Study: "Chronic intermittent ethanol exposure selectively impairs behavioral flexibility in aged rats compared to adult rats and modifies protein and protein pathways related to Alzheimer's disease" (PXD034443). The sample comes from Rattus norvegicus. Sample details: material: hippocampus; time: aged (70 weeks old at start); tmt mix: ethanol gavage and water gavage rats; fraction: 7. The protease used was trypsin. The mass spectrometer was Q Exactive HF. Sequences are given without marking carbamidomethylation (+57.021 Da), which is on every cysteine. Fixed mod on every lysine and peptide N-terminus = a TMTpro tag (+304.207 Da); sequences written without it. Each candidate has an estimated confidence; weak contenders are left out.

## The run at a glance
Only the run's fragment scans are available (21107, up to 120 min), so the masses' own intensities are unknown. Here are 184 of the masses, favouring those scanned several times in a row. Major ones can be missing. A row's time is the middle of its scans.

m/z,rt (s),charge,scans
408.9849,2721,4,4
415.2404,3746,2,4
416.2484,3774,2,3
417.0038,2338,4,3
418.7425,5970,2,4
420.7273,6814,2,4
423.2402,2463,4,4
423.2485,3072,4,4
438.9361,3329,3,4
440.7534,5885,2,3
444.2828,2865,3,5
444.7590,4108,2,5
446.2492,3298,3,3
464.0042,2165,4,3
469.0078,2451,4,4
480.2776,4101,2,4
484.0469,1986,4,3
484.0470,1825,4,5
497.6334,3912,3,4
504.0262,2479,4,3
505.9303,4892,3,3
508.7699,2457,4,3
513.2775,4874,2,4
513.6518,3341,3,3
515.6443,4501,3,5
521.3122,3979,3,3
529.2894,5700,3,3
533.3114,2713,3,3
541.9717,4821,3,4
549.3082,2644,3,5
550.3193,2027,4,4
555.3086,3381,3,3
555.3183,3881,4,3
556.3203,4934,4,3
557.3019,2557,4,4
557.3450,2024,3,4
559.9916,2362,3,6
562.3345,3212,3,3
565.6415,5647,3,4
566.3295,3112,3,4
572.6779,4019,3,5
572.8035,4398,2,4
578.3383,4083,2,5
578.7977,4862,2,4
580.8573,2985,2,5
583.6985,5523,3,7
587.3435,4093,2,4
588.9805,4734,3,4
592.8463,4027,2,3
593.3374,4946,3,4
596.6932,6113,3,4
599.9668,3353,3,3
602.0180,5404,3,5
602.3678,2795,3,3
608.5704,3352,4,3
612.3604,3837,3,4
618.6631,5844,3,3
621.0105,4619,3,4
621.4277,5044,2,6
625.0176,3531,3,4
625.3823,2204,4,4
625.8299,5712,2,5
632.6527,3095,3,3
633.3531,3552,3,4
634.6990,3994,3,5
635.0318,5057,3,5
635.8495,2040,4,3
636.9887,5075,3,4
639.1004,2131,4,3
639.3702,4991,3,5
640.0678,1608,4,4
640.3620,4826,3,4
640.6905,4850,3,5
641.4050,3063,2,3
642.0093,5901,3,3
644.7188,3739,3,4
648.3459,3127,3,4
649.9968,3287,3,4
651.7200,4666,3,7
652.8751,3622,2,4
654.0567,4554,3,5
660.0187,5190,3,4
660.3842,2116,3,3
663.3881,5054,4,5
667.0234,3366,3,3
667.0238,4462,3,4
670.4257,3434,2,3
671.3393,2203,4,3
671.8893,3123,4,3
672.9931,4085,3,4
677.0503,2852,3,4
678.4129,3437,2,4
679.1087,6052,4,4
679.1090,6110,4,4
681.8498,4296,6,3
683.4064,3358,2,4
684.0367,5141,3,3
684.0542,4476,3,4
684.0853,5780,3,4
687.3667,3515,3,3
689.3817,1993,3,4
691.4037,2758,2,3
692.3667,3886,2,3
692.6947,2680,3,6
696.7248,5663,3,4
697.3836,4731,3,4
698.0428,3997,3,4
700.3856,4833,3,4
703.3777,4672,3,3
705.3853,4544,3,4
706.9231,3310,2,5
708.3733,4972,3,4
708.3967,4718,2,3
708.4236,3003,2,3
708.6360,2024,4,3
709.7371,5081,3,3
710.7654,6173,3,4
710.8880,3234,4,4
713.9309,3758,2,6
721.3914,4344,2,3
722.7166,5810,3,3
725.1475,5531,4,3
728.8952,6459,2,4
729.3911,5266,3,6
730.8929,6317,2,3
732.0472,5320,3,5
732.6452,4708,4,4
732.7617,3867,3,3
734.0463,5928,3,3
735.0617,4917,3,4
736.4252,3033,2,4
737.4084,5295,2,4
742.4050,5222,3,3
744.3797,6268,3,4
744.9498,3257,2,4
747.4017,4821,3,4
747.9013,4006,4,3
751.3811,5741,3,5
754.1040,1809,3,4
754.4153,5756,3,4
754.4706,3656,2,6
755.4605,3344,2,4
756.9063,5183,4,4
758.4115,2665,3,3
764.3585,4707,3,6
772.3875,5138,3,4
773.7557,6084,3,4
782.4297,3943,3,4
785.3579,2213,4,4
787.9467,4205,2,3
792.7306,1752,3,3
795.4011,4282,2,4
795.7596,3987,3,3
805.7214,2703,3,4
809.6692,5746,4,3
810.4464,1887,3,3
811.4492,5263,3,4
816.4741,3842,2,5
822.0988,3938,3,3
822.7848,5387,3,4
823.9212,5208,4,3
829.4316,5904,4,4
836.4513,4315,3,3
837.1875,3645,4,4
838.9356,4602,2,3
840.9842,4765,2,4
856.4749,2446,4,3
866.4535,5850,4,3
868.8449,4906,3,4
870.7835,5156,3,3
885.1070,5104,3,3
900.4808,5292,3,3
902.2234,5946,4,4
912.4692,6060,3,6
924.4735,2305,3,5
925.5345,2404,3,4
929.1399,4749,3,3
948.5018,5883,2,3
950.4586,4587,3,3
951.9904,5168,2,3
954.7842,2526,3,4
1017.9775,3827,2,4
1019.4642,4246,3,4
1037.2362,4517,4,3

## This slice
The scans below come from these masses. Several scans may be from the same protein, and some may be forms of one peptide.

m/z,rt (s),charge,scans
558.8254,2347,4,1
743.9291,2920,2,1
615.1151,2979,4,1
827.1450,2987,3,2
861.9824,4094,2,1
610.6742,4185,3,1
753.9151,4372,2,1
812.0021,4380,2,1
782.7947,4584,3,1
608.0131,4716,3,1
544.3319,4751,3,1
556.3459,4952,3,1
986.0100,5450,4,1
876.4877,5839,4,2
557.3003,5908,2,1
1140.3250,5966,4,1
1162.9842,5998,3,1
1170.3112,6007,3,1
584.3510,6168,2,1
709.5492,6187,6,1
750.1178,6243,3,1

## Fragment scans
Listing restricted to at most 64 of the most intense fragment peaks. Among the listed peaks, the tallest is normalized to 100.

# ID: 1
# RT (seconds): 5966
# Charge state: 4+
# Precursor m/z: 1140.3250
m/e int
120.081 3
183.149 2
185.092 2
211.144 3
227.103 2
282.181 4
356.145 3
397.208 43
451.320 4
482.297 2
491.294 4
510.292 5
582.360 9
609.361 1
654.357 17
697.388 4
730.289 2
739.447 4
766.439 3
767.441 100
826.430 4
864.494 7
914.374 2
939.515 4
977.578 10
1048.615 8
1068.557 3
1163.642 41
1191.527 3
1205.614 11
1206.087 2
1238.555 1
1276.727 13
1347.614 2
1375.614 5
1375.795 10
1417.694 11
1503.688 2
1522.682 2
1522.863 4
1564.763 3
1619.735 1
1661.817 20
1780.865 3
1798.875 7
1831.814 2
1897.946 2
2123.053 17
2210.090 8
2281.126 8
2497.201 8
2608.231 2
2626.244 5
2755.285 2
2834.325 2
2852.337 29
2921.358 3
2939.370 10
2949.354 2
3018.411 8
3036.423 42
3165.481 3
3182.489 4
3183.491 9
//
Peptide: WYIPLADLVFPSPEESEASPQVHPFPDHELEDMK (confidence 99%)
From: Active breakpoint cluster region-related protein (Abr, A0A0G2JTR4)
Peak identities: 767.441 -> b3, 397.208 -> int PLAD, 3036.423 -> y24, 1163.642 -> b7, 2852.337 -> y22, 1661.817 -> y11, 2123.053 -> y15, 654.357 -> b2, 1276.727 -> b8, 1417.694 -> y9, 1205.614 -> y7, 977.578 -> b5, 1375.795 -> b9, 2939.370 -> y23, 582.360 -> y2, 3183.491 -> y25, 2210.090 -> y16, 1048.615 -> b6, 2497.201 -> y19, 2281.126 -> y17, 3018.411 -> y24-H2O, 1798.875 -> y12, 864.494 -> b4, 2626.244 -> y20, 510.292 -> int PLADL, 939.515 -> y5, 1522.863 -> b10, 491.294 -> b1, 697.388 -> y3, 451.320 -> y1, 739.447 -> a3, 282.181 -> int PLA, 826.430 -> y4, 120.081 -> Imm-F, 356.145 -> int PEE, 1780.865 -> y12-H2O, 211.144 -> int IP, 2921.358 -> y23-H2O, 1564.763 -> y10, 3165.481 -> y25-H2O, 1068.557 -> y6, 183.149 -> int IP-CO, 2608.231 -> y20-H2O, 2755.285 -> y21, 227.103 -> int PE, 2834.325 -> y22-H2O, 1897.946 -> y13, 185.092 -> int PS, 609.361 -> int PLADLV

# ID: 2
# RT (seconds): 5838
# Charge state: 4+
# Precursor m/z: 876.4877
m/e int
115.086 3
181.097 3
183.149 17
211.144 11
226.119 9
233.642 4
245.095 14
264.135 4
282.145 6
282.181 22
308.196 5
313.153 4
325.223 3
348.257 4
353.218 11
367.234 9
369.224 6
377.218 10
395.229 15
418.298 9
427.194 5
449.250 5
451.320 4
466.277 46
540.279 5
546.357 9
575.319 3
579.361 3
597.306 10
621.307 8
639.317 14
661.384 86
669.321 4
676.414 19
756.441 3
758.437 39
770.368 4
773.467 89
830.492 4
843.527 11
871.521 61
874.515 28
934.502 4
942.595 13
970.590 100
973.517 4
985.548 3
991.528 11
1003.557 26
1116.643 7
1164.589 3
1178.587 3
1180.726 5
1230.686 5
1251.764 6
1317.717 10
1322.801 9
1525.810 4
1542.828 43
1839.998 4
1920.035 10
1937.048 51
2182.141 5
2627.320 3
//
Peptide: LQDPLVPIAAPM[Oxidation]PPSIPQSNLETPPLPPPR (confidence 99%)
From: Synaptojanin-1 (Synj1, Q62910)
Peak identities: 970.590 -> b6, 773.467 -> y7, 661.384 -> b3, 871.521 -> b5, 1937.048 -> y18, 466.277 -> y4, 1542.828 -> y14, 758.437 -> b4, 874.515 -> y8, 1003.557 -> y9, 282.181 -> int PIA, 676.414 -> y6, 183.149 -> int PL-CO, 395.229 -> int PPSI, 245.095 -> int PM[Oxidation], 639.317 -> int PM[Oxidation]PPSI, 942.595 -> a6, 353.218 -> int PIAA, 211.144 -> int PL, 843.527 -> a5, 1920.035 -> y18-NH3, 597.306 -> int PIAAPM[Oxidation], 1317.717 -> y12, 1322.801 -> b10, 418.298 -> b1, 546.357 -> b2, 226.119 -> int PQ, 1116.643 -> y10, 282.145 -> int PPS, 1251.764 -> b9, 369.224 -> y3, 449.250 -> y4-NH3, 540.279 -> int PQSNL, 1180.726 -> b8, 1230.686 -> y11, 308.196 -> int PPL, 427.194 -> int PQSN, 669.321 -> int PQSNLE, 313.153 -> int PQS, 264.135 -> int PPS-H2O, 1525.810 -> y14-NH3, 1839.998 -> y17, 233.642 -> y4++, 985.548 -> y9-H2O, 756.441 -> y7-NH3, 579.361 -> y5

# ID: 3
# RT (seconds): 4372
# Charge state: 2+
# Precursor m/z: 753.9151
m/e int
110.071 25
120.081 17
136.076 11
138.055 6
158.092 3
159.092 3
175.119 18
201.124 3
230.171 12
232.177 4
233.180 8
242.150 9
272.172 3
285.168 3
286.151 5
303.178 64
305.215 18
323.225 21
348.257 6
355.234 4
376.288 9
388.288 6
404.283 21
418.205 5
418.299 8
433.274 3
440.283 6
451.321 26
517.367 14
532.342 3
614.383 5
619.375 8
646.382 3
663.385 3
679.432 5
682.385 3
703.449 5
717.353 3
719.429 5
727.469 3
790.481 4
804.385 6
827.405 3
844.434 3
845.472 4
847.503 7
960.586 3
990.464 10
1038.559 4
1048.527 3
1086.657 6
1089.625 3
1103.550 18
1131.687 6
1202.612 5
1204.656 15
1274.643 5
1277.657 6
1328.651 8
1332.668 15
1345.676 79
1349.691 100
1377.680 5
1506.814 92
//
Peptide: VLWSGLEDQR (confidence 99%)
From: Integrin alpha 3 variant B (Itga3, I4DUB5)
Peak identities: 303.178 -> y2, 404.283 -> b1, 305.215 -> whole tag, 1103.550 -> y9, 175.119 -> y1, 1204.656 -> b8, 517.367 -> b2, 990.464 -> y8, 376.288 -> a1, 847.503 -> b5, 804.385 -> y7, 286.151 -> y2-NH3, 703.449 -> b3, 418.205 -> y3, 790.481 -> b4, 159.092 -> Imm-W, 960.586 -> b6, 1089.625 -> b7, 158.092 -> y1-NH3, 717.353 -> y6, 285.168 -> y2-H2O

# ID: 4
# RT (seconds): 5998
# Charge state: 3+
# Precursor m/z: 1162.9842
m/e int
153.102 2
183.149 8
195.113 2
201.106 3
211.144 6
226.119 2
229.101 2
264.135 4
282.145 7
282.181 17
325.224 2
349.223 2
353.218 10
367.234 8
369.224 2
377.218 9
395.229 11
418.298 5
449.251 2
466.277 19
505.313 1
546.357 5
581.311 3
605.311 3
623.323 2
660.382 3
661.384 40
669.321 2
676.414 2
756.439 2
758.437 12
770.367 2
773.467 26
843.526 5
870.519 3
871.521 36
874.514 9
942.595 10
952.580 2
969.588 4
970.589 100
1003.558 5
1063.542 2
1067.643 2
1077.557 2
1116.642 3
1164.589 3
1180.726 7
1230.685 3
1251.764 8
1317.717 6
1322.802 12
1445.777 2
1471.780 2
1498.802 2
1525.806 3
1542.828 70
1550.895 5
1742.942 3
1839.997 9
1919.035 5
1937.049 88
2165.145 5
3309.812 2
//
Against scan 2, the neutral mass is about 15.99 Da lighter. Shared peaks include that scan's y8, y9, y10, y11, y12, y14, y17 and y18.
Peptide: LQDPLVPIAAPMPPSIPQSNLETPPLPPPR (confidence 99%)
From: Synaptojanin-1 (Synj1, Q62910)
Peak identities: 970.589 -> b6, 1937.049 -> y18, 1542.828 -> y14, 661.384 -> b3, 871.521 -> b5, 773.467 -> y7, 466.277 -> y4, 282.181 -> int PIA, 1322.802 -> b10, 758.437 -> b4, 395.229 -> int PPSI, 353.218 -> int PIAA, 942.595 -> a6, 874.514 -> y8, 1839.997 -> y17, 1251.764 -> b9, 183.149 -> int PL-CO, 1180.726 -> b8, 282.145 -> int PPS, 211.144 -> int PL, 1317.717 -> y12, 2165.145 -> y20, 418.298 -> b1, 843.526 -> a5, 546.357 -> b2, 1003.558 -> y9, 1919.035 -> y18-H2O, 1550.895 -> b12, 264.135 -> int PPS-H2O, 1230.685 -> y11, 1116.642 -> y10, 1525.806 -> y14-NH3, 1742.942 -> y16, 581.311 -> int PIAAPM, 201.106 -> int PM-CO, 229.101 -> int PM, 1067.643 -> b7, 226.119 -> int PQ, 449.251 -> y4-NH3, 756.439 -> y7-NH3, 369.224 -> y3, 195.113 -> int PP, 1445.777 -> y13, 669.321 -> int PQSNLE, 623.323 -> int PMPPSI, 676.414 -> y6, 952.580 -> b6-H2O

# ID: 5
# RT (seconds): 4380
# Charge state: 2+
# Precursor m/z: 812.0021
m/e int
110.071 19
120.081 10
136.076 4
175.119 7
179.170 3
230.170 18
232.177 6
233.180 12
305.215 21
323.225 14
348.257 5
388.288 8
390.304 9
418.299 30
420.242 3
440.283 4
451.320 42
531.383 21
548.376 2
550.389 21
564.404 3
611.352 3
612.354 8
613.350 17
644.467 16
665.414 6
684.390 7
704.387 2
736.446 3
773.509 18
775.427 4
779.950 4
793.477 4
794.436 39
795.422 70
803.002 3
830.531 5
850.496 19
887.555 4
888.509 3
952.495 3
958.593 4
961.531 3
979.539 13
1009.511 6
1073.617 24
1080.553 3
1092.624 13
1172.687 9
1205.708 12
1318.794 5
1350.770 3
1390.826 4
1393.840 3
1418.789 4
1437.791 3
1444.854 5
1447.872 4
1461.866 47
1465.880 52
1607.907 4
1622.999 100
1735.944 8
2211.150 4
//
Peptide: LLLEGGADVK (confidence 99%)
From: RCG45481, isoform CRA_a (Asb6, A6JU06)
Peak identities: 1622.999 -> precursor, 451.320 -> y1, 418.299 -> b1, 1073.617 -> b8, 531.383 -> b2, 305.215 -> whole tag, 550.389 -> y2, 850.496 -> y6, 773.509 -> b4, 644.467 -> b3, 979.539 -> y7, 1092.624 -> y8, 1205.708 -> y9, 1172.687 -> b9, 390.304 -> a1, 665.414 -> y3, 830.531 -> b5, 887.555 -> b6, 958.593 -> b7, 793.477 -> y5, 961.531 -> y7-H2O, 803.002 -> precursor-H2O++, 736.446 -> y4

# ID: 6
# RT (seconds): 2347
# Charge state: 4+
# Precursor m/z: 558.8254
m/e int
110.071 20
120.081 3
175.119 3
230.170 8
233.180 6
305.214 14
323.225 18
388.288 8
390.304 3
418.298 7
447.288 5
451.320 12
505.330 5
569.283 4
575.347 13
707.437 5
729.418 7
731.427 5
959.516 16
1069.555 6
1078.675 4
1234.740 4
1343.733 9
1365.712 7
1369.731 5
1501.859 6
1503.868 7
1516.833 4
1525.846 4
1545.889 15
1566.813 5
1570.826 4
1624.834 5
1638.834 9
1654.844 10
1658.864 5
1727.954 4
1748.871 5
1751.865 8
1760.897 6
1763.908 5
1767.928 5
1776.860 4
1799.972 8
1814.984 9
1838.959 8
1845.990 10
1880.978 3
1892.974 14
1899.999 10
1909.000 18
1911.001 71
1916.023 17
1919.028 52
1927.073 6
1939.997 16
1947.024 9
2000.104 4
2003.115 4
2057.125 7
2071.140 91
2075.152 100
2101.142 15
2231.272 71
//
Peptide: no confident match

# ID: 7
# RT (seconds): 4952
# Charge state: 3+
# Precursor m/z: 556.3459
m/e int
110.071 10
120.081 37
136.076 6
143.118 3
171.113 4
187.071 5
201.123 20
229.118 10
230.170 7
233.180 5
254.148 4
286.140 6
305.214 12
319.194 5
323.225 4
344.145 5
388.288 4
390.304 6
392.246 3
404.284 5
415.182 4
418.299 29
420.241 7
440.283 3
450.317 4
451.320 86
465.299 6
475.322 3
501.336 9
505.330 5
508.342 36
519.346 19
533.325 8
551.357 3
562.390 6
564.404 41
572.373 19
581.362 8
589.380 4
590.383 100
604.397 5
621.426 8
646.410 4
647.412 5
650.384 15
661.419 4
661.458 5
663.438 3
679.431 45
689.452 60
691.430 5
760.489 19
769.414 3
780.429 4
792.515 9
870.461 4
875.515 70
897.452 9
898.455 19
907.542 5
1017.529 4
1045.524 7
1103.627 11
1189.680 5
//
Peptide: ITAVADLDLK (confidence 99%)
From: Ras GTPase-activating protein 2 (Rasa2, Q63713)
Peak identities: 590.383 -> b3, 451.320 -> y1, 875.515 -> b6, 689.452 -> b4, 679.431 -> y3, 564.404 -> y2, 418.299 -> b1, 201.123 -> int DL-CO, 572.373 -> b3-H2O, 519.346 -> b2, 760.489 -> b5, 305.214 -> whole tag, 1103.627 -> b8, 229.118 -> int DL, 501.336 -> b2-H2O, 792.515 -> y4, 390.304 -> a1, 562.390 -> a3, 286.140 -> int VAD, 187.071 -> int AD, 344.145 -> int DLD, 907.542 -> y5, 661.458 -> a4, 661.419 -> y3-H2O, 415.182 -> int ADLD, 171.113 -> int AV, 143.118 -> int AV-CO

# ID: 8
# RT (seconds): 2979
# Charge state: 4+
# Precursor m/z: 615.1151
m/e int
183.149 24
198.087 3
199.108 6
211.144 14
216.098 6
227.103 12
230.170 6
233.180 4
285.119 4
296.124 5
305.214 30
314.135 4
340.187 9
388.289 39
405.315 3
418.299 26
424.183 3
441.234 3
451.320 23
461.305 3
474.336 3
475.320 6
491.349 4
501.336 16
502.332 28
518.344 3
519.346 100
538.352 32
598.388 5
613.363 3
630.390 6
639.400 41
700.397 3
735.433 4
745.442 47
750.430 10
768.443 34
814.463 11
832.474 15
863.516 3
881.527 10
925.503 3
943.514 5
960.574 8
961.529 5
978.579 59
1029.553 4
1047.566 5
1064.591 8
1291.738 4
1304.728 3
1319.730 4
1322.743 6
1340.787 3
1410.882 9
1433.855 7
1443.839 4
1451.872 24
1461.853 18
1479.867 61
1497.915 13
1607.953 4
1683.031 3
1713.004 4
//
Peptide: LTPESQSKPLETSK (confidence 99%)
From: Synaptojanin-1 (Synj1, Q62910)
Peak identities: 519.346 -> b2, 1479.867 -> b8, 978.579 -> y6, 745.442 -> b4, 639.400 -> y3, 768.443 -> y4, 538.352 -> y2, 305.214 -> whole tag, 418.299 -> b1, 1451.872 -> a8, 183.149 -> int PL-CO, 451.320 -> y1, 1461.853 -> b8-H2O, 501.336 -> b2-H2O, 832.474 -> b5, 211.144 -> int PL, 1497.915 -> y8, 227.103 -> int PE, 814.463 -> b5-H2O, 881.527 -> y5, 750.430 -> y4-H2O, 1410.882 -> y7, 340.187 -> int PLE, 960.574 -> y6-H2O, 199.108 -> int TP, 216.098 -> int SQ, 1047.566 -> b7, 296.124 -> int PES-H2O, 598.388 -> b3-H2O, 943.514 -> b6-NH3, 961.529 -> int PESQSK, 1029.553 -> b7-H2O, 314.135 -> int PES, 1713.004 -> y10, 491.349 -> a2, 1607.953 -> y9-H2O, 735.433 -> int SQSK, 198.087 -> int SQ-H2O, 441.234 -> int PLET, 863.516 -> y5-H2O

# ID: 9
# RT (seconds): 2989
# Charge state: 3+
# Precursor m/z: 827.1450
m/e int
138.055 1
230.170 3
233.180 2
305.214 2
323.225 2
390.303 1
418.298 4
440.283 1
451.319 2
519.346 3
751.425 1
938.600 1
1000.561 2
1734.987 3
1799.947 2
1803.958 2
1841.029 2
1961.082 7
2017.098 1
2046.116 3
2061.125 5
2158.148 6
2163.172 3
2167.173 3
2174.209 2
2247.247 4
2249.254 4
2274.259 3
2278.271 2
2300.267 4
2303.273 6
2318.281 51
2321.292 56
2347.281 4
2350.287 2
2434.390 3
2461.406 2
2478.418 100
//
Peptide: LTPESQSKPLETSK plus a sodium ion in place of a proton (+21.982 Da), site not determined (confidence 40%)
From: Synaptojanin-1 (Synj1, Q62910), if the peptide is right
Peak identities: 1961.082 -> y12, 418.298 -> b1, 1734.987 -> y10, 519.346 -> b2, 305.214 -> whole tag, 1841.029 -> b11, 1000.561 -> y6, 451.319 -> y1, 390.303 -> a1

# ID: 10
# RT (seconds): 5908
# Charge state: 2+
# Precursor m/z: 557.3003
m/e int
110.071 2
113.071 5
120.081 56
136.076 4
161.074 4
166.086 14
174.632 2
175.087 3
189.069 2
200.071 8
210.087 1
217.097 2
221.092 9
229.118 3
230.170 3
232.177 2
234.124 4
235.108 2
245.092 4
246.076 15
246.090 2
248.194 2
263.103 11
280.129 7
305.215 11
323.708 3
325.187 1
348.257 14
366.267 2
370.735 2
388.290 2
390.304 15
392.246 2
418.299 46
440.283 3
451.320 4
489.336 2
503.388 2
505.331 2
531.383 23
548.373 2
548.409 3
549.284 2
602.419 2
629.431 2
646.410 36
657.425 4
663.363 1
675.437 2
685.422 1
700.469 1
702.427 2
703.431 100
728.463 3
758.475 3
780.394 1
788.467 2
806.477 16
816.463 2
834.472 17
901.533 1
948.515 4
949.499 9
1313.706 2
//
Peptide: LLDGMNF (confidence 99%)
From: Zinc finger FYVE domain-containing protein 1 (Zfyve1, D4A3T4)
Peak identities: 703.431 -> b4, 120.081 -> Imm-F, 418.299 -> b1, 646.410 -> b3, 531.383 -> b2, 834.472 -> b5, 806.477 -> a5, 390.304 -> a1, 166.086 -> y1, 263.103 -> y2-NH3, 305.215 -> whole tag, 280.129 -> y2, 948.515 -> b6, 161.074 -> int GM-CO, 229.118 -> int LD, 503.388 -> a2, 675.437 -> a4, 189.069 -> int GM, 246.090 -> int MN, 816.463 -> b5-H2O, 685.422 -> b4-H2O

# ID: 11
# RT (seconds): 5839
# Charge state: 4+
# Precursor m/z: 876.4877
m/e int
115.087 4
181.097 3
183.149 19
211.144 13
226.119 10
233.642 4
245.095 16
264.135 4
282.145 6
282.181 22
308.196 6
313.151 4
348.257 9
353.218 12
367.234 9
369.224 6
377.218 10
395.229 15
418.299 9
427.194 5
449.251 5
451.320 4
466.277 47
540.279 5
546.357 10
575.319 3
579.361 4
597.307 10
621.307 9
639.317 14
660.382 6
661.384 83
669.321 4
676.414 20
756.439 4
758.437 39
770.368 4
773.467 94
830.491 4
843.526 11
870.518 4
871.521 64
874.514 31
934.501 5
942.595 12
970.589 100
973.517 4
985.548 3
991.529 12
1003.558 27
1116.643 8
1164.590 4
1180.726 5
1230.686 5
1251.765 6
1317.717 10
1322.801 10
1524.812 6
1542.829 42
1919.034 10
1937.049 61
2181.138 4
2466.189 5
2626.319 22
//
The same precursor as scan 2 and at about the same time. The peaks in common include scan 2's y7, y8, y9, y10, y11, y12, y14 and y18.
Peptide: LQDPLVPIAAPM[Oxidation]PPSIPQSNLETPPLPPPR (confidence 99%)
From: Synaptojanin-1 (Synj1, Q62910)
Peak identities: 970.589 -> b6, 773.467 -> y7, 661.384 -> b3, 871.521 -> b5, 1937.049 -> y18, 466.277 -> y4, 1542.829 -> y14, 758.437 -> b4, 874.514 -> y8, 1003.558 -> y9, 282.181 -> int PIA, 676.414 -> y6, 183.149 -> int PL-CO, 245.095 -> int PM[Oxidation], 395.229 -> int PPSI, 639.317 -> int PM[Oxidation]PPSI, 211.144 -> int PL, 353.218 -> int PIAA, 942.595 -> a6, 843.526 -> a5, 1919.034 -> y18-H2O, 1322.801 -> b10, 226.119 -> int PQ, 1317.717 -> y12, 546.357 -> b2, 597.307 -> int PIAAPM[Oxidation], 418.299 -> b1, 1116.643 -> y10, 1251.765 -> b9, 308.196 -> int PPL, 1524.812 -> y14-H2O, 282.145 -> int PPS, 369.224 -> y3, 1230.686 -> y11, 1180.726 -> b8, 540.279 -> int PQSNL, 449.251 -> y4-NH3, 427.194 -> int PQSN, 669.321 -> int PQSNLE, 2181.138 -> y20, 233.642 -> y4++, 264.135 -> int PPS-H2O, 756.439 -> y7-NH3, 313.151 -> int PQS, 579.361 -> y5, 985.548 -> y9-H2O

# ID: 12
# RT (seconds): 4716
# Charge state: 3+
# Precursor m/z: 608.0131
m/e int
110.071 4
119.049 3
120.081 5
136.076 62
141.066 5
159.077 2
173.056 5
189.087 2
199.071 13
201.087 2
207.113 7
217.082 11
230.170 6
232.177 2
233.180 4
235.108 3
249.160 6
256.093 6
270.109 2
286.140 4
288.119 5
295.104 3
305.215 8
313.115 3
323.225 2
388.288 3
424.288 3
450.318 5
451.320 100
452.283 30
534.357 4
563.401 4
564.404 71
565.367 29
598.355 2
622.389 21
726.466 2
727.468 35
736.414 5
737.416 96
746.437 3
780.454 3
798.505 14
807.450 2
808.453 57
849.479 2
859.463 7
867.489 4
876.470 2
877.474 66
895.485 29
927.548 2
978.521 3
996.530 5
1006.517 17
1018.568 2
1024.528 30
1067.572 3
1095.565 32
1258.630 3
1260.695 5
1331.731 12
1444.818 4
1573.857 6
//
Peptide: FLGDASEAYLK (confidence 99%)
From: Zinc finger FYVE domain-containing protein 1 (Zfyve1, D4A3T4)
Peak identities: 451.320 -> y1, 737.416 -> b4, 564.404 -> y2, 877.474 -> b6-H2O, 136.076 -> Imm-Y, 808.453 -> b5, 727.468 -> y3, 1095.565 -> b8, 452.283 -> b1, 1024.528 -> b7, 565.367 -> b2, 895.485 -> b6, 622.389 -> b3, 1006.517 -> b7-H2O, 798.505 -> y4, 199.071 -> int SE-H2O, 217.082 -> int SE, 305.215 -> whole tag, 207.113 -> int AY-CO, 141.066 -> int AS-H2O, 120.081 -> Imm-F, 288.119 -> int ASE, 173.056 -> int GD, 996.530 -> a7, 867.489 -> a6, 286.140 -> int LGD, 235.108 -> int AY, 424.288 -> a1, 780.454 -> a5, 1067.572 -> a8, 1258.630 -> b9, 927.548 -> y5, 270.109 -> int ASE-H2O, 159.077 -> int AS, 189.087 -> int SE-CO, 201.087 -> int EA

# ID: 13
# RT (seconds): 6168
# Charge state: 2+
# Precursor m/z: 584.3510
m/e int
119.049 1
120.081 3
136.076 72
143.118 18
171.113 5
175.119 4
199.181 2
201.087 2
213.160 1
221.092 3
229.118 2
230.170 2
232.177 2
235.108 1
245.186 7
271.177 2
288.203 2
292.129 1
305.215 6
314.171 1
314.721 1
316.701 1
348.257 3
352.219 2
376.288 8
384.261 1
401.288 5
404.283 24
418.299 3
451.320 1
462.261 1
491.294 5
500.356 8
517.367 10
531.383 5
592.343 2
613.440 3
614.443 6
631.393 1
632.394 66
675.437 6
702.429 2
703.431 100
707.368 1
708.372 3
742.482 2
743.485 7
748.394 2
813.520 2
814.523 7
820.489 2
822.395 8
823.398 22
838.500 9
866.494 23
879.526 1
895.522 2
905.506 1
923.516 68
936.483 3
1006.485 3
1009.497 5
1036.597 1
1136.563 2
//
Peptide: VLDAYGLL (confidence 99%)
From: Synaptojanin-1 (Synj1, Q62910)
Peak identities: 703.431 -> b4, 136.076 -> Imm-Y, 923.516 -> b6, 632.394 -> b3, 404.283 -> b1, 866.494 -> b5, 143.118 -> int GL-CO, 517.367 -> b2, 838.500 -> a5, 376.288 -> a1, 245.186 -> y2, 675.437 -> a4, 305.215 -> whole tag, 171.113 -> int GL, 221.092 -> int YG, 229.118 -> int LD, 895.522 -> a6, 905.506 -> b6-H2O, 292.129 -> int AYG, 235.108 -> int AY, 1036.597 -> b7

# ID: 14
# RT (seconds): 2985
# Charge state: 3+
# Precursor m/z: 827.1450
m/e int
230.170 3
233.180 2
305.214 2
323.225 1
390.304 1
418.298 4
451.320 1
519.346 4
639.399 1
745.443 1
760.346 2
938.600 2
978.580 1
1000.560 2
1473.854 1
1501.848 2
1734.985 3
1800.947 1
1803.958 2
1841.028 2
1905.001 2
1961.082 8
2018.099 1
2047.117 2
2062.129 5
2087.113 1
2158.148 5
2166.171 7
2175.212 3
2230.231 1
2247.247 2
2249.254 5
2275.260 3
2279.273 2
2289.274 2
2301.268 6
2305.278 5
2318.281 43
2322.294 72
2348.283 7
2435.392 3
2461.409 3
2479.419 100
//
Peptide: LTPESQSKPLETSK and a sodium ion in place of a proton (+21.982 Da), position not fixed by the fragments (confidence 40%)
From: Synaptojanin-1 (Synj1, Q62910), if the peptide is right
Peak identities: 2479.419 -> precursor, 1961.082 -> y12, 2062.129 -> y13, 418.298 -> b1, 519.346 -> b2, 1734.985 -> y10, 305.214 -> whole tag, 1000.560 -> y6, 1841.028 -> b11, 639.399 -> y3, 390.304 -> a1, 745.443 -> b4, 451.320 -> y1

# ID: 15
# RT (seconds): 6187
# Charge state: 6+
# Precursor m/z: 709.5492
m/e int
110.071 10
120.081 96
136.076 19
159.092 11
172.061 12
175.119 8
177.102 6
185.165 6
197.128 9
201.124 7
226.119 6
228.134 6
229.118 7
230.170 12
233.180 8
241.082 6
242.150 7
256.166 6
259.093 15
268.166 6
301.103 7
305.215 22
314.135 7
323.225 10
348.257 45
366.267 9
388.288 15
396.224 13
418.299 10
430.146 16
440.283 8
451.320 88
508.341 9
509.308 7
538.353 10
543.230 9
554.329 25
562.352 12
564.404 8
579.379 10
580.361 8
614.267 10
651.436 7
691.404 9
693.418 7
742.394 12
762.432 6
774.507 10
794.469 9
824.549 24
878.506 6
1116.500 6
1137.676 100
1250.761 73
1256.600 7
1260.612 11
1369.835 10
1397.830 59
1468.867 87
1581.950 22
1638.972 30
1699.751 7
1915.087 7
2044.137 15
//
Peptide: SKPTDIFAIGFEEMVELNAGN[Deamidated]IVNASTTNQK (confidence 30%) or SKPTDIFAIGFEEMVELN[Deamidated]AGNIVNASTTNQK (confidence 30%) or SKPTDIFAIGFEEMVELNAGNIVN[Deamidated]ASTTNQK (confidence 25%)
From: Synaptojanin-1 (Synj1, Q62910)
Peak identities (best match): 1137.676 -> b5, 120.081 -> Imm-F, 451.320 -> y1, 1468.867 -> b8, 1250.761 -> b6, 1397.830 -> b7, 1638.972 -> b10, 824.549 -> b2, 305.215 -> whole tag, 1581.950 -> b9, 259.093 -> int EE, 2044.137 -> b13, 562.352 -> y2-NH3, 1369.835 -> a7, 579.379 -> y2, 794.469 -> y4, 201.124 -> int DI-CO, 229.118 -> int DI, 693.418 -> y3, 242.150 -> int AIG, 1915.087 -> b12, 314.135 -> int PTD, 241.082 -> int EE-H2O, 228.134 -> int LN

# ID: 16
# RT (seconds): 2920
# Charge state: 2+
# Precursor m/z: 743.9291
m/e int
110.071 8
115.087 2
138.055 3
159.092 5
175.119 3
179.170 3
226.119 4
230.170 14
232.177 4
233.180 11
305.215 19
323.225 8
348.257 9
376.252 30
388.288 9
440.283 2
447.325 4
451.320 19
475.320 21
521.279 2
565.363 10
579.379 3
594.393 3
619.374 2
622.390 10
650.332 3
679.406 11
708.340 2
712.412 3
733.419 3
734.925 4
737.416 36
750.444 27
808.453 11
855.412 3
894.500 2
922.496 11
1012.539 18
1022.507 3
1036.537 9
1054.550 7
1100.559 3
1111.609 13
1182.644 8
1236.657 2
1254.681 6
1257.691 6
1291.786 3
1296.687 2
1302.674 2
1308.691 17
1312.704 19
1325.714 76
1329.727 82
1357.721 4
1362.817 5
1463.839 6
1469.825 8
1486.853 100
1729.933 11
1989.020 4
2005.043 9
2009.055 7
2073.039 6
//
Peptide: AVFDANNK (confidence 99%)
From: Active breakpoint cluster region-related protein (Abr, A0A0G2JTR4)
Peak identities: 1486.853 -> precursor, 737.416 -> b4, 376.252 -> b1, 750.444 -> y4, 475.320 -> b2, 451.320 -> y1, 305.215 -> whole tag, 1012.539 -> y6, 1111.609 -> y7, 922.496 -> b6, 808.453 -> b5, 679.406 -> y3, 565.363 -> y2, 622.390 -> b3, 348.257 -> a1, 1036.537 -> b7, 447.325 -> a2, 734.925 -> precursor-H2O++, 733.419 -> y4-NH3, 594.393 -> a3, 894.500 -> a6

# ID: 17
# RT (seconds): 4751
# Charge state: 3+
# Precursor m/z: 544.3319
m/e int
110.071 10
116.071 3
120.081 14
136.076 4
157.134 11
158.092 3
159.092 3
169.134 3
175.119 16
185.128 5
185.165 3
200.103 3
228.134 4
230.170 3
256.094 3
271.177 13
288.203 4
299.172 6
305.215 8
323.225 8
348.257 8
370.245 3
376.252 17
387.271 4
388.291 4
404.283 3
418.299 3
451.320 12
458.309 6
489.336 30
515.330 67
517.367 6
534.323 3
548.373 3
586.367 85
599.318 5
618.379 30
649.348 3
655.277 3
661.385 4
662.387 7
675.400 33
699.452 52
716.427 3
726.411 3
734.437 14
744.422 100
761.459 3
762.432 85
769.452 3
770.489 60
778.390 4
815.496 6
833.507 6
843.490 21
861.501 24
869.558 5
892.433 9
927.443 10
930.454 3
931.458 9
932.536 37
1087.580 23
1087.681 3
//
Peptide: ALEGSVAIAGAVIR (confidence 99%)
From: Glycerol kinase (Gk, Q63060)
Peak identities: 744.422 -> b5-H2O, 762.432 -> b5, 586.367 -> y6, 515.330 -> y5, 770.489 -> y8, 699.452 -> y7, 932.536 -> b7, 675.400 -> b4, 489.336 -> b2, 618.379 -> b3, 861.501 -> b6, 843.490 -> b6-H2O, 376.252 -> b1, 175.119 -> y1, 734.437 -> a5, 271.177 -> y2-NH3, 157.134 -> int AI-CO, 305.215 -> whole tag, 348.257 -> a1, 299.172 -> int AGAV, 458.309 -> y4, 833.507 -> a6, 185.128 -> int AI, 869.558 -> y9, 228.134 -> int GAV, 387.271 -> y3, 288.203 -> y2, 200.103 -> int AGA, 158.092 -> y1-NH3, 370.245 -> y3-NH3

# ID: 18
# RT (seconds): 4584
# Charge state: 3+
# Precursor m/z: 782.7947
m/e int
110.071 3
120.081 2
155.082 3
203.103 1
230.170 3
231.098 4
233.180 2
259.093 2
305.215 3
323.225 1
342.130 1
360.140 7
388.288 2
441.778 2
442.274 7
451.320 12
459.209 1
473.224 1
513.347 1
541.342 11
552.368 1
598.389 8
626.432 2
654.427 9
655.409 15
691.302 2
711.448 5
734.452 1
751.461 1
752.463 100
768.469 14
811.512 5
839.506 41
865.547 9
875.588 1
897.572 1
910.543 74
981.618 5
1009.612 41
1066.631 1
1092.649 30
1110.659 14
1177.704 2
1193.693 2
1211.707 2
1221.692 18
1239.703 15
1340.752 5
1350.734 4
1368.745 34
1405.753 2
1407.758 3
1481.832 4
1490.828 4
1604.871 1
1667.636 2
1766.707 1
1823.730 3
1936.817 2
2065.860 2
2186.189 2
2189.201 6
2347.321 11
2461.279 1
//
Peptide: HVIGGAAVTEEIIPGFK (confidence 99%)
From: Pyridine nucleotide-disulfide oxidoreductase domain-containing protein 2 (Pyroxd2, Q68FT3)
Peak identities: 752.463 -> y4, 910.543 -> b7, 839.506 -> b6, 1009.612 -> b8, 1368.745 -> b11, 1092.649 -> b9-H2O, 1221.692 -> b10-H2O, 1239.703 -> b10, 655.409 -> y3, 1110.659 -> b9, 768.469 -> b5, 451.320 -> y1, 541.342 -> b2, 865.547 -> y5, 654.427 -> b3, 598.389 -> y2, 360.140 -> int TEE, 442.274 -> b1, 981.618 -> a8, 811.512 -> a6, 711.448 -> b4, 1340.752 -> a11, 231.098 -> int TE, 1350.734 -> b11-H2O, 1481.832 -> b12, 155.082 -> int PG, 305.215 -> whole tag, 110.071 -> Imm-H, 259.093 -> int EE, 120.081 -> Imm-F, 626.432 -> a3, 1211.707 -> a10, 459.209 -> int VTEE, 473.224 -> int TEEI, 203.103 -> int TE-CO, 734.452 -> y4-H2O, 513.347 -> a2, 342.130 -> int TEE-H2O

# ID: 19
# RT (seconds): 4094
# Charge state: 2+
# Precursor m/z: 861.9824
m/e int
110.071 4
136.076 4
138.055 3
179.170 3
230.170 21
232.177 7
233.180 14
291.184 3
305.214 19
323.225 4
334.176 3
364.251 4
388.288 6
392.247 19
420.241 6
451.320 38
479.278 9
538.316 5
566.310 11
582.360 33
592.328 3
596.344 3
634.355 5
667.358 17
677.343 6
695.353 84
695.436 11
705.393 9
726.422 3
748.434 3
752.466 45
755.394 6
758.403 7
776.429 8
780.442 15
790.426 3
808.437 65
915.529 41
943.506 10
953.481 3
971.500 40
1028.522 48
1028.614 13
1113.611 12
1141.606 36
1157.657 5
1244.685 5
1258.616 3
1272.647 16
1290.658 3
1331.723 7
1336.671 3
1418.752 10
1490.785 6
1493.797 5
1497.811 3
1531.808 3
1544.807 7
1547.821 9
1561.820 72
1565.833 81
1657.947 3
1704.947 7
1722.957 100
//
Peptide: SSSEIYGLMK (confidence 99%)
From: Glycerol kinase (Gk, Q63060)
Peak identities: 1722.957 -> precursor, 695.353 -> b4, 808.437 -> b5, 1028.522 -> b7, 752.466 -> y4, 915.529 -> y5, 971.500 -> b6, 451.320 -> y1, 1141.606 -> b8, 582.360 -> y2, 392.247 -> b1, 305.214 -> whole tag, 667.358 -> a4, 1272.647 -> b9, 780.442 -> a5, 1028.614 -> y6, 1113.611 -> a8, 566.310 -> b3, 943.506 -> a6, 479.278 -> b2, 1331.723 -> y9, 677.343 -> b4-H2O, 1157.657 -> y7, 1244.685 -> y8, 538.316 -> a3, 364.251 -> a1, 136.076 -> Imm-Y, 790.426 -> b5-H2O, 334.176 -> int IYG, 953.481 -> b6-H2O

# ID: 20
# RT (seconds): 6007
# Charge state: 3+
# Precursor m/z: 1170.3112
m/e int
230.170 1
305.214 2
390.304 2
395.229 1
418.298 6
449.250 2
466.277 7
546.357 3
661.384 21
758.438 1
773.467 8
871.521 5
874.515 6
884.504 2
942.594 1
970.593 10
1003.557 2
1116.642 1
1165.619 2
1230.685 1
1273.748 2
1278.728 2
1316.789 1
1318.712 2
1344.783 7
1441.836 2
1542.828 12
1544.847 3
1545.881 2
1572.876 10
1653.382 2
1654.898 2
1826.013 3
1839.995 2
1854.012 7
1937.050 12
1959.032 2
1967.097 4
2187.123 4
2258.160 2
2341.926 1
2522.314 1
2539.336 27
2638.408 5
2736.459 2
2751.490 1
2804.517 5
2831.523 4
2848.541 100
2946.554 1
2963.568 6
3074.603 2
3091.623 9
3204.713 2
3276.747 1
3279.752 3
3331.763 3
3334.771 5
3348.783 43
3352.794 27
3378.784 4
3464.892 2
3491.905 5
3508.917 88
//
Peptide: no peptide assigned

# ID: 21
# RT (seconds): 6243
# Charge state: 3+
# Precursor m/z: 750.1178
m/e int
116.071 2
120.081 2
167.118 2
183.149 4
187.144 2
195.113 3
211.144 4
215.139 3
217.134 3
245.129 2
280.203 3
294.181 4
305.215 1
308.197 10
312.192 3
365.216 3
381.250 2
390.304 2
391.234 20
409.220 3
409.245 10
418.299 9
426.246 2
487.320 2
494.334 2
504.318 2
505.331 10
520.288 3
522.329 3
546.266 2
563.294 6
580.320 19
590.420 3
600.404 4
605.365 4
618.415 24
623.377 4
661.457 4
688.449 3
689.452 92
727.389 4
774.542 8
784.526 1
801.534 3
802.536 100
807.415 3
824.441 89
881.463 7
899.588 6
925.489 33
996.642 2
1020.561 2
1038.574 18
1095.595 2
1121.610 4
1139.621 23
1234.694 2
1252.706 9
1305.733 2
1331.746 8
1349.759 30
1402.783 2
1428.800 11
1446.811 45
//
Peptide: LSLALPPLTLTPFPGPGPR (confidence 99%)
From: non-specific serine/threonine protein kinase (Lmtk3, F1LSB5)
Peak identities: 802.536 -> b5, 689.452 -> b4, 824.441 -> y8, 1446.811 -> y14, 925.489 -> y9, 1349.759 -> y13, 618.415 -> b3, 1139.621 -> y11, 580.320 -> y6, 1038.574 -> y10, 1428.800 -> y14-H2O, 409.245 -> int PPLT, 308.197 -> int LPP, 505.331 -> b2, 1252.706 -> y12, 418.299 -> b1, 774.542 -> a5, 1331.746 -> y13-H2O, 563.294 -> y6-NH3, 899.588 -> b6, 727.389 -> y7, 294.181 -> int PLT-H2O, 661.457 -> a4, 600.404 -> b3-H2O, 183.149 -> int LP-CO, 623.377 -> int PPLTLT, 1121.610 -> y11-H2O, 211.144 -> int LP, 312.192 -> int PLT, 590.420 -> a3, 195.113 -> int PP, 807.415 -> y8-NH3, 522.329 -> int PPLTL, 217.134 -> int PF-CO, 215.139 -> int LT, 409.220 -> y4-NH3, 1020.561 -> y10-H2O, 187.144 -> int LT-CO, 996.642 -> b7, 390.304 -> a1, 426.246 -> y4, 487.320 -> b2-H2O, 167.118 -> int PP-CO, 120.081 -> Imm-F, 1234.694 -> y12-H2O, 245.129 -> int PF, 305.215 -> whole tag, 784.526 -> b5-H2O

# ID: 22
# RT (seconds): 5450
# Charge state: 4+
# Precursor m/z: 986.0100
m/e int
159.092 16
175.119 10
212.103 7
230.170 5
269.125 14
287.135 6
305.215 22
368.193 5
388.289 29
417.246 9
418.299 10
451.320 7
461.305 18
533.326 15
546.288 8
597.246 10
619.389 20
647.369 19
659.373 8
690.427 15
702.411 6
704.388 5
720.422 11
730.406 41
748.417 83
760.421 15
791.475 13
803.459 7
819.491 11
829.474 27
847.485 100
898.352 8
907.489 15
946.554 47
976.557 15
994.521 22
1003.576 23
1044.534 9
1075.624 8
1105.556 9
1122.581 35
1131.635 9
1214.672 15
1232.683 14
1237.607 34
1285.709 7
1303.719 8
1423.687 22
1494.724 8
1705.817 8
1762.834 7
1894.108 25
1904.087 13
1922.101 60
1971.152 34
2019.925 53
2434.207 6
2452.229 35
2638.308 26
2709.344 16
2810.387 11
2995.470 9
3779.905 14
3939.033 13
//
Peptide: LDNTVVGQTAWKPCGPNAWDQSFTLELER (confidence 99%)
From: Serine/threonine-protein kinase N1 (Pkn1, Q63433)
Peak identities: 847.485 -> b5, 748.417 -> b4, 1922.101 -> b12, 2019.925 -> y17, 946.554 -> b6, 730.406 -> b4-H2O, 2452.229 -> y18, 1122.581 -> y9, 1237.607 -> y10, 829.474 -> b5-H2O, 2638.308 -> y19, 1894.108 -> a12, 1003.576 -> b7, 994.521 -> y8, 1423.687 -> y11, 305.215 -> whole tag, 619.389 -> int WK, 647.369 -> b3, 2709.344 -> y20, 159.092 -> Imm-W, 907.489 -> y7, 533.326 -> b2, 760.421 -> y6, 1214.672 -> b9-H2O, 690.427 -> int AWK, 1232.683 -> b9, 269.125 -> int GPN, 1904.087 -> b12-H2O, 791.475 -> int TAWK, 720.422 -> a4, 2810.387 -> y21, 819.491 -> a5, 175.119 -> y1, 597.246 -> int PCGPNA, 418.299 -> b1, 1131.635 -> b8, 1105.556 -> y9-NH3, 2995.470 -> y23, 417.246 -> y3, 1494.724 -> y12, 1705.817 -> y14, 546.288 -> y4, 1303.719 -> b10, 659.373 -> y5, 1285.709 -> b10-H2O, 1762.834 -> y15, 212.103 -> int PN, 2434.207 -> y18-H2O, 287.135 -> y2-NH3

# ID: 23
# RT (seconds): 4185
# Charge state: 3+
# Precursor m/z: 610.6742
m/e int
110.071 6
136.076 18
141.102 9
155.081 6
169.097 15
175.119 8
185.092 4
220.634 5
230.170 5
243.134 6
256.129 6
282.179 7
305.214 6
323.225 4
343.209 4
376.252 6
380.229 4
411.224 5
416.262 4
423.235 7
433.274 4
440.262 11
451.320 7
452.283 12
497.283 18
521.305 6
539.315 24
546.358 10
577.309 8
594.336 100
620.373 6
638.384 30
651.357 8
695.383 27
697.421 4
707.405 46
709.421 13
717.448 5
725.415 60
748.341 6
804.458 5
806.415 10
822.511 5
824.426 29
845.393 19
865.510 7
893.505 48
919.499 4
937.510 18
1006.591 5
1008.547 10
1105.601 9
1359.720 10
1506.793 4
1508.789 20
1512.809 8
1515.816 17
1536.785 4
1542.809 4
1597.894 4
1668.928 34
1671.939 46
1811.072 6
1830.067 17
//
Peptide: FSVSPALETPGPPAR (confidence 99%)
From: non-specific serine/threonine protein kinase (Lmtk3, F1LSB5)
Peak identities: 594.336 -> y6, 725.415 -> b4, 893.505 -> b6, 707.405 -> b4-H2O, 638.384 -> b3, 824.426 -> y8, 695.383 -> y7, 539.315 -> b2, 497.283 -> y5, 937.510 -> y9, 169.097 -> int PA, 452.283 -> b1, 440.262 -> y4, 1008.547 -> y10, 806.415 -> y8-H2O, 1105.601 -> y11, 141.102 -> int PA-CO, 577.309 -> y6-NH3, 175.119 -> y1, 282.179 -> int PAL, 423.235 -> y4-NH3, 865.510 -> a6, 155.081 -> int PG, 305.214 -> whole tag, 620.373 -> b3-H2O, 521.305 -> b2-H2O, 256.129 -> int SPA, 243.134 -> int LE, 220.634 -> y4++, 804.458 -> b5-H2O, 1006.591 -> b7, 411.224 -> int PALE, 919.499 -> y9-H2O, 697.421 -> a4, 185.092 -> int SP, 343.209 -> y3

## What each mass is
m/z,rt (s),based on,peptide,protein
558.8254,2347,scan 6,unknown,-
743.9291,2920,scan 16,AVFDANNK,Abr
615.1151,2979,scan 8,LTPESQSKPLETSK,Synj1
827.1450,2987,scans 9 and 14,LTPESQSKPLETSK with a sodium ion in place of a proton (+21.982 Da); the site is not settled (only a guess),"Synj1, if the peptide is right"
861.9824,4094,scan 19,SSSEIYGLMK,Gk
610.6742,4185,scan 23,FSVSPALETPGPPAR,Lmtk3
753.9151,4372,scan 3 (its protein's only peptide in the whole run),VLWSGLEDQR,Itga3 (rests on one peptide)
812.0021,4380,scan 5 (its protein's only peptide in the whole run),LLLEGGADVK,Asb6 (rests on one peptide)
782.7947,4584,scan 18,HVIGGAAVTEEIIPGFK,Pyroxd2
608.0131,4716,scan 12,FLGDASEAYLK,Zfyve1
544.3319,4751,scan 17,ALEGSVAIAGAVIR,Gk
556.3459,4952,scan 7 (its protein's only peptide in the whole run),ITAVADLDLK,Rasa2 (rests on one peptide)
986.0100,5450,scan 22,LDNTVVGQTAWKPCGPNAWDQSFTLELER,Pkn1
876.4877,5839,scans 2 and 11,LQDPLVPIAAPM[Oxidation]PPSIPQSNLETPPLPPPR,Synj1
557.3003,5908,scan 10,LLDGMNF,Zfyve1
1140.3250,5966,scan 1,WYIPLADLVFPSPEESEASPQVHPFPDHELEDMK,Abr
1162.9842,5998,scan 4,LQDPLVPIAAPMPPSIPQSNLETPPLPPPR,Synj1
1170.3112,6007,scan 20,unknown,-
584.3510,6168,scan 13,VLDAYGLL,Synj1
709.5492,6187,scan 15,SKPTDIFAIGFEEMVELNAGN[Deamidated]IVNASTTNQK (uncertain),Synj1
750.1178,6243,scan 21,LSLALPPLTLTPFPGPGPR,Lmtk3

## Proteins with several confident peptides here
- Scans 1 and 16: 2 peptides of Active breakpoint cluster region-related protein (Abr, A0A0G2JTR4). These scans cover residues 348-381 and 696-703 of its 859 residues.
- Scans 2, 4, 8, 11, 13 and 15: 4 peptides of Synaptojanin-1 (Synj1, Q62910). These scans cover residues 56-63, 579-609, 1216-1229 and 1257-1286 of its 1574 residues. Scans 9 and 14 may belong here too.
- Scans 10 and 12: 2 peptides of Zinc finger FYVE domain-containing protein 1 (Zfyve1, D4A3T4). These scans cover residues 279-289 and 560-566 of its 777 residues.
- Scans 17 and 19: 2 peptides of Glycerol kinase (Gk, Q63060). These scans cover residues 235-244 and 323-336 of its 559 residues.
- Scans 21 and 23: 2 peptides of non-specific serine/threonine protein kinase (Lmtk3, F1LSB5). These scans cover residues 1228-1246 and 1424-1438 of its 1450 residues.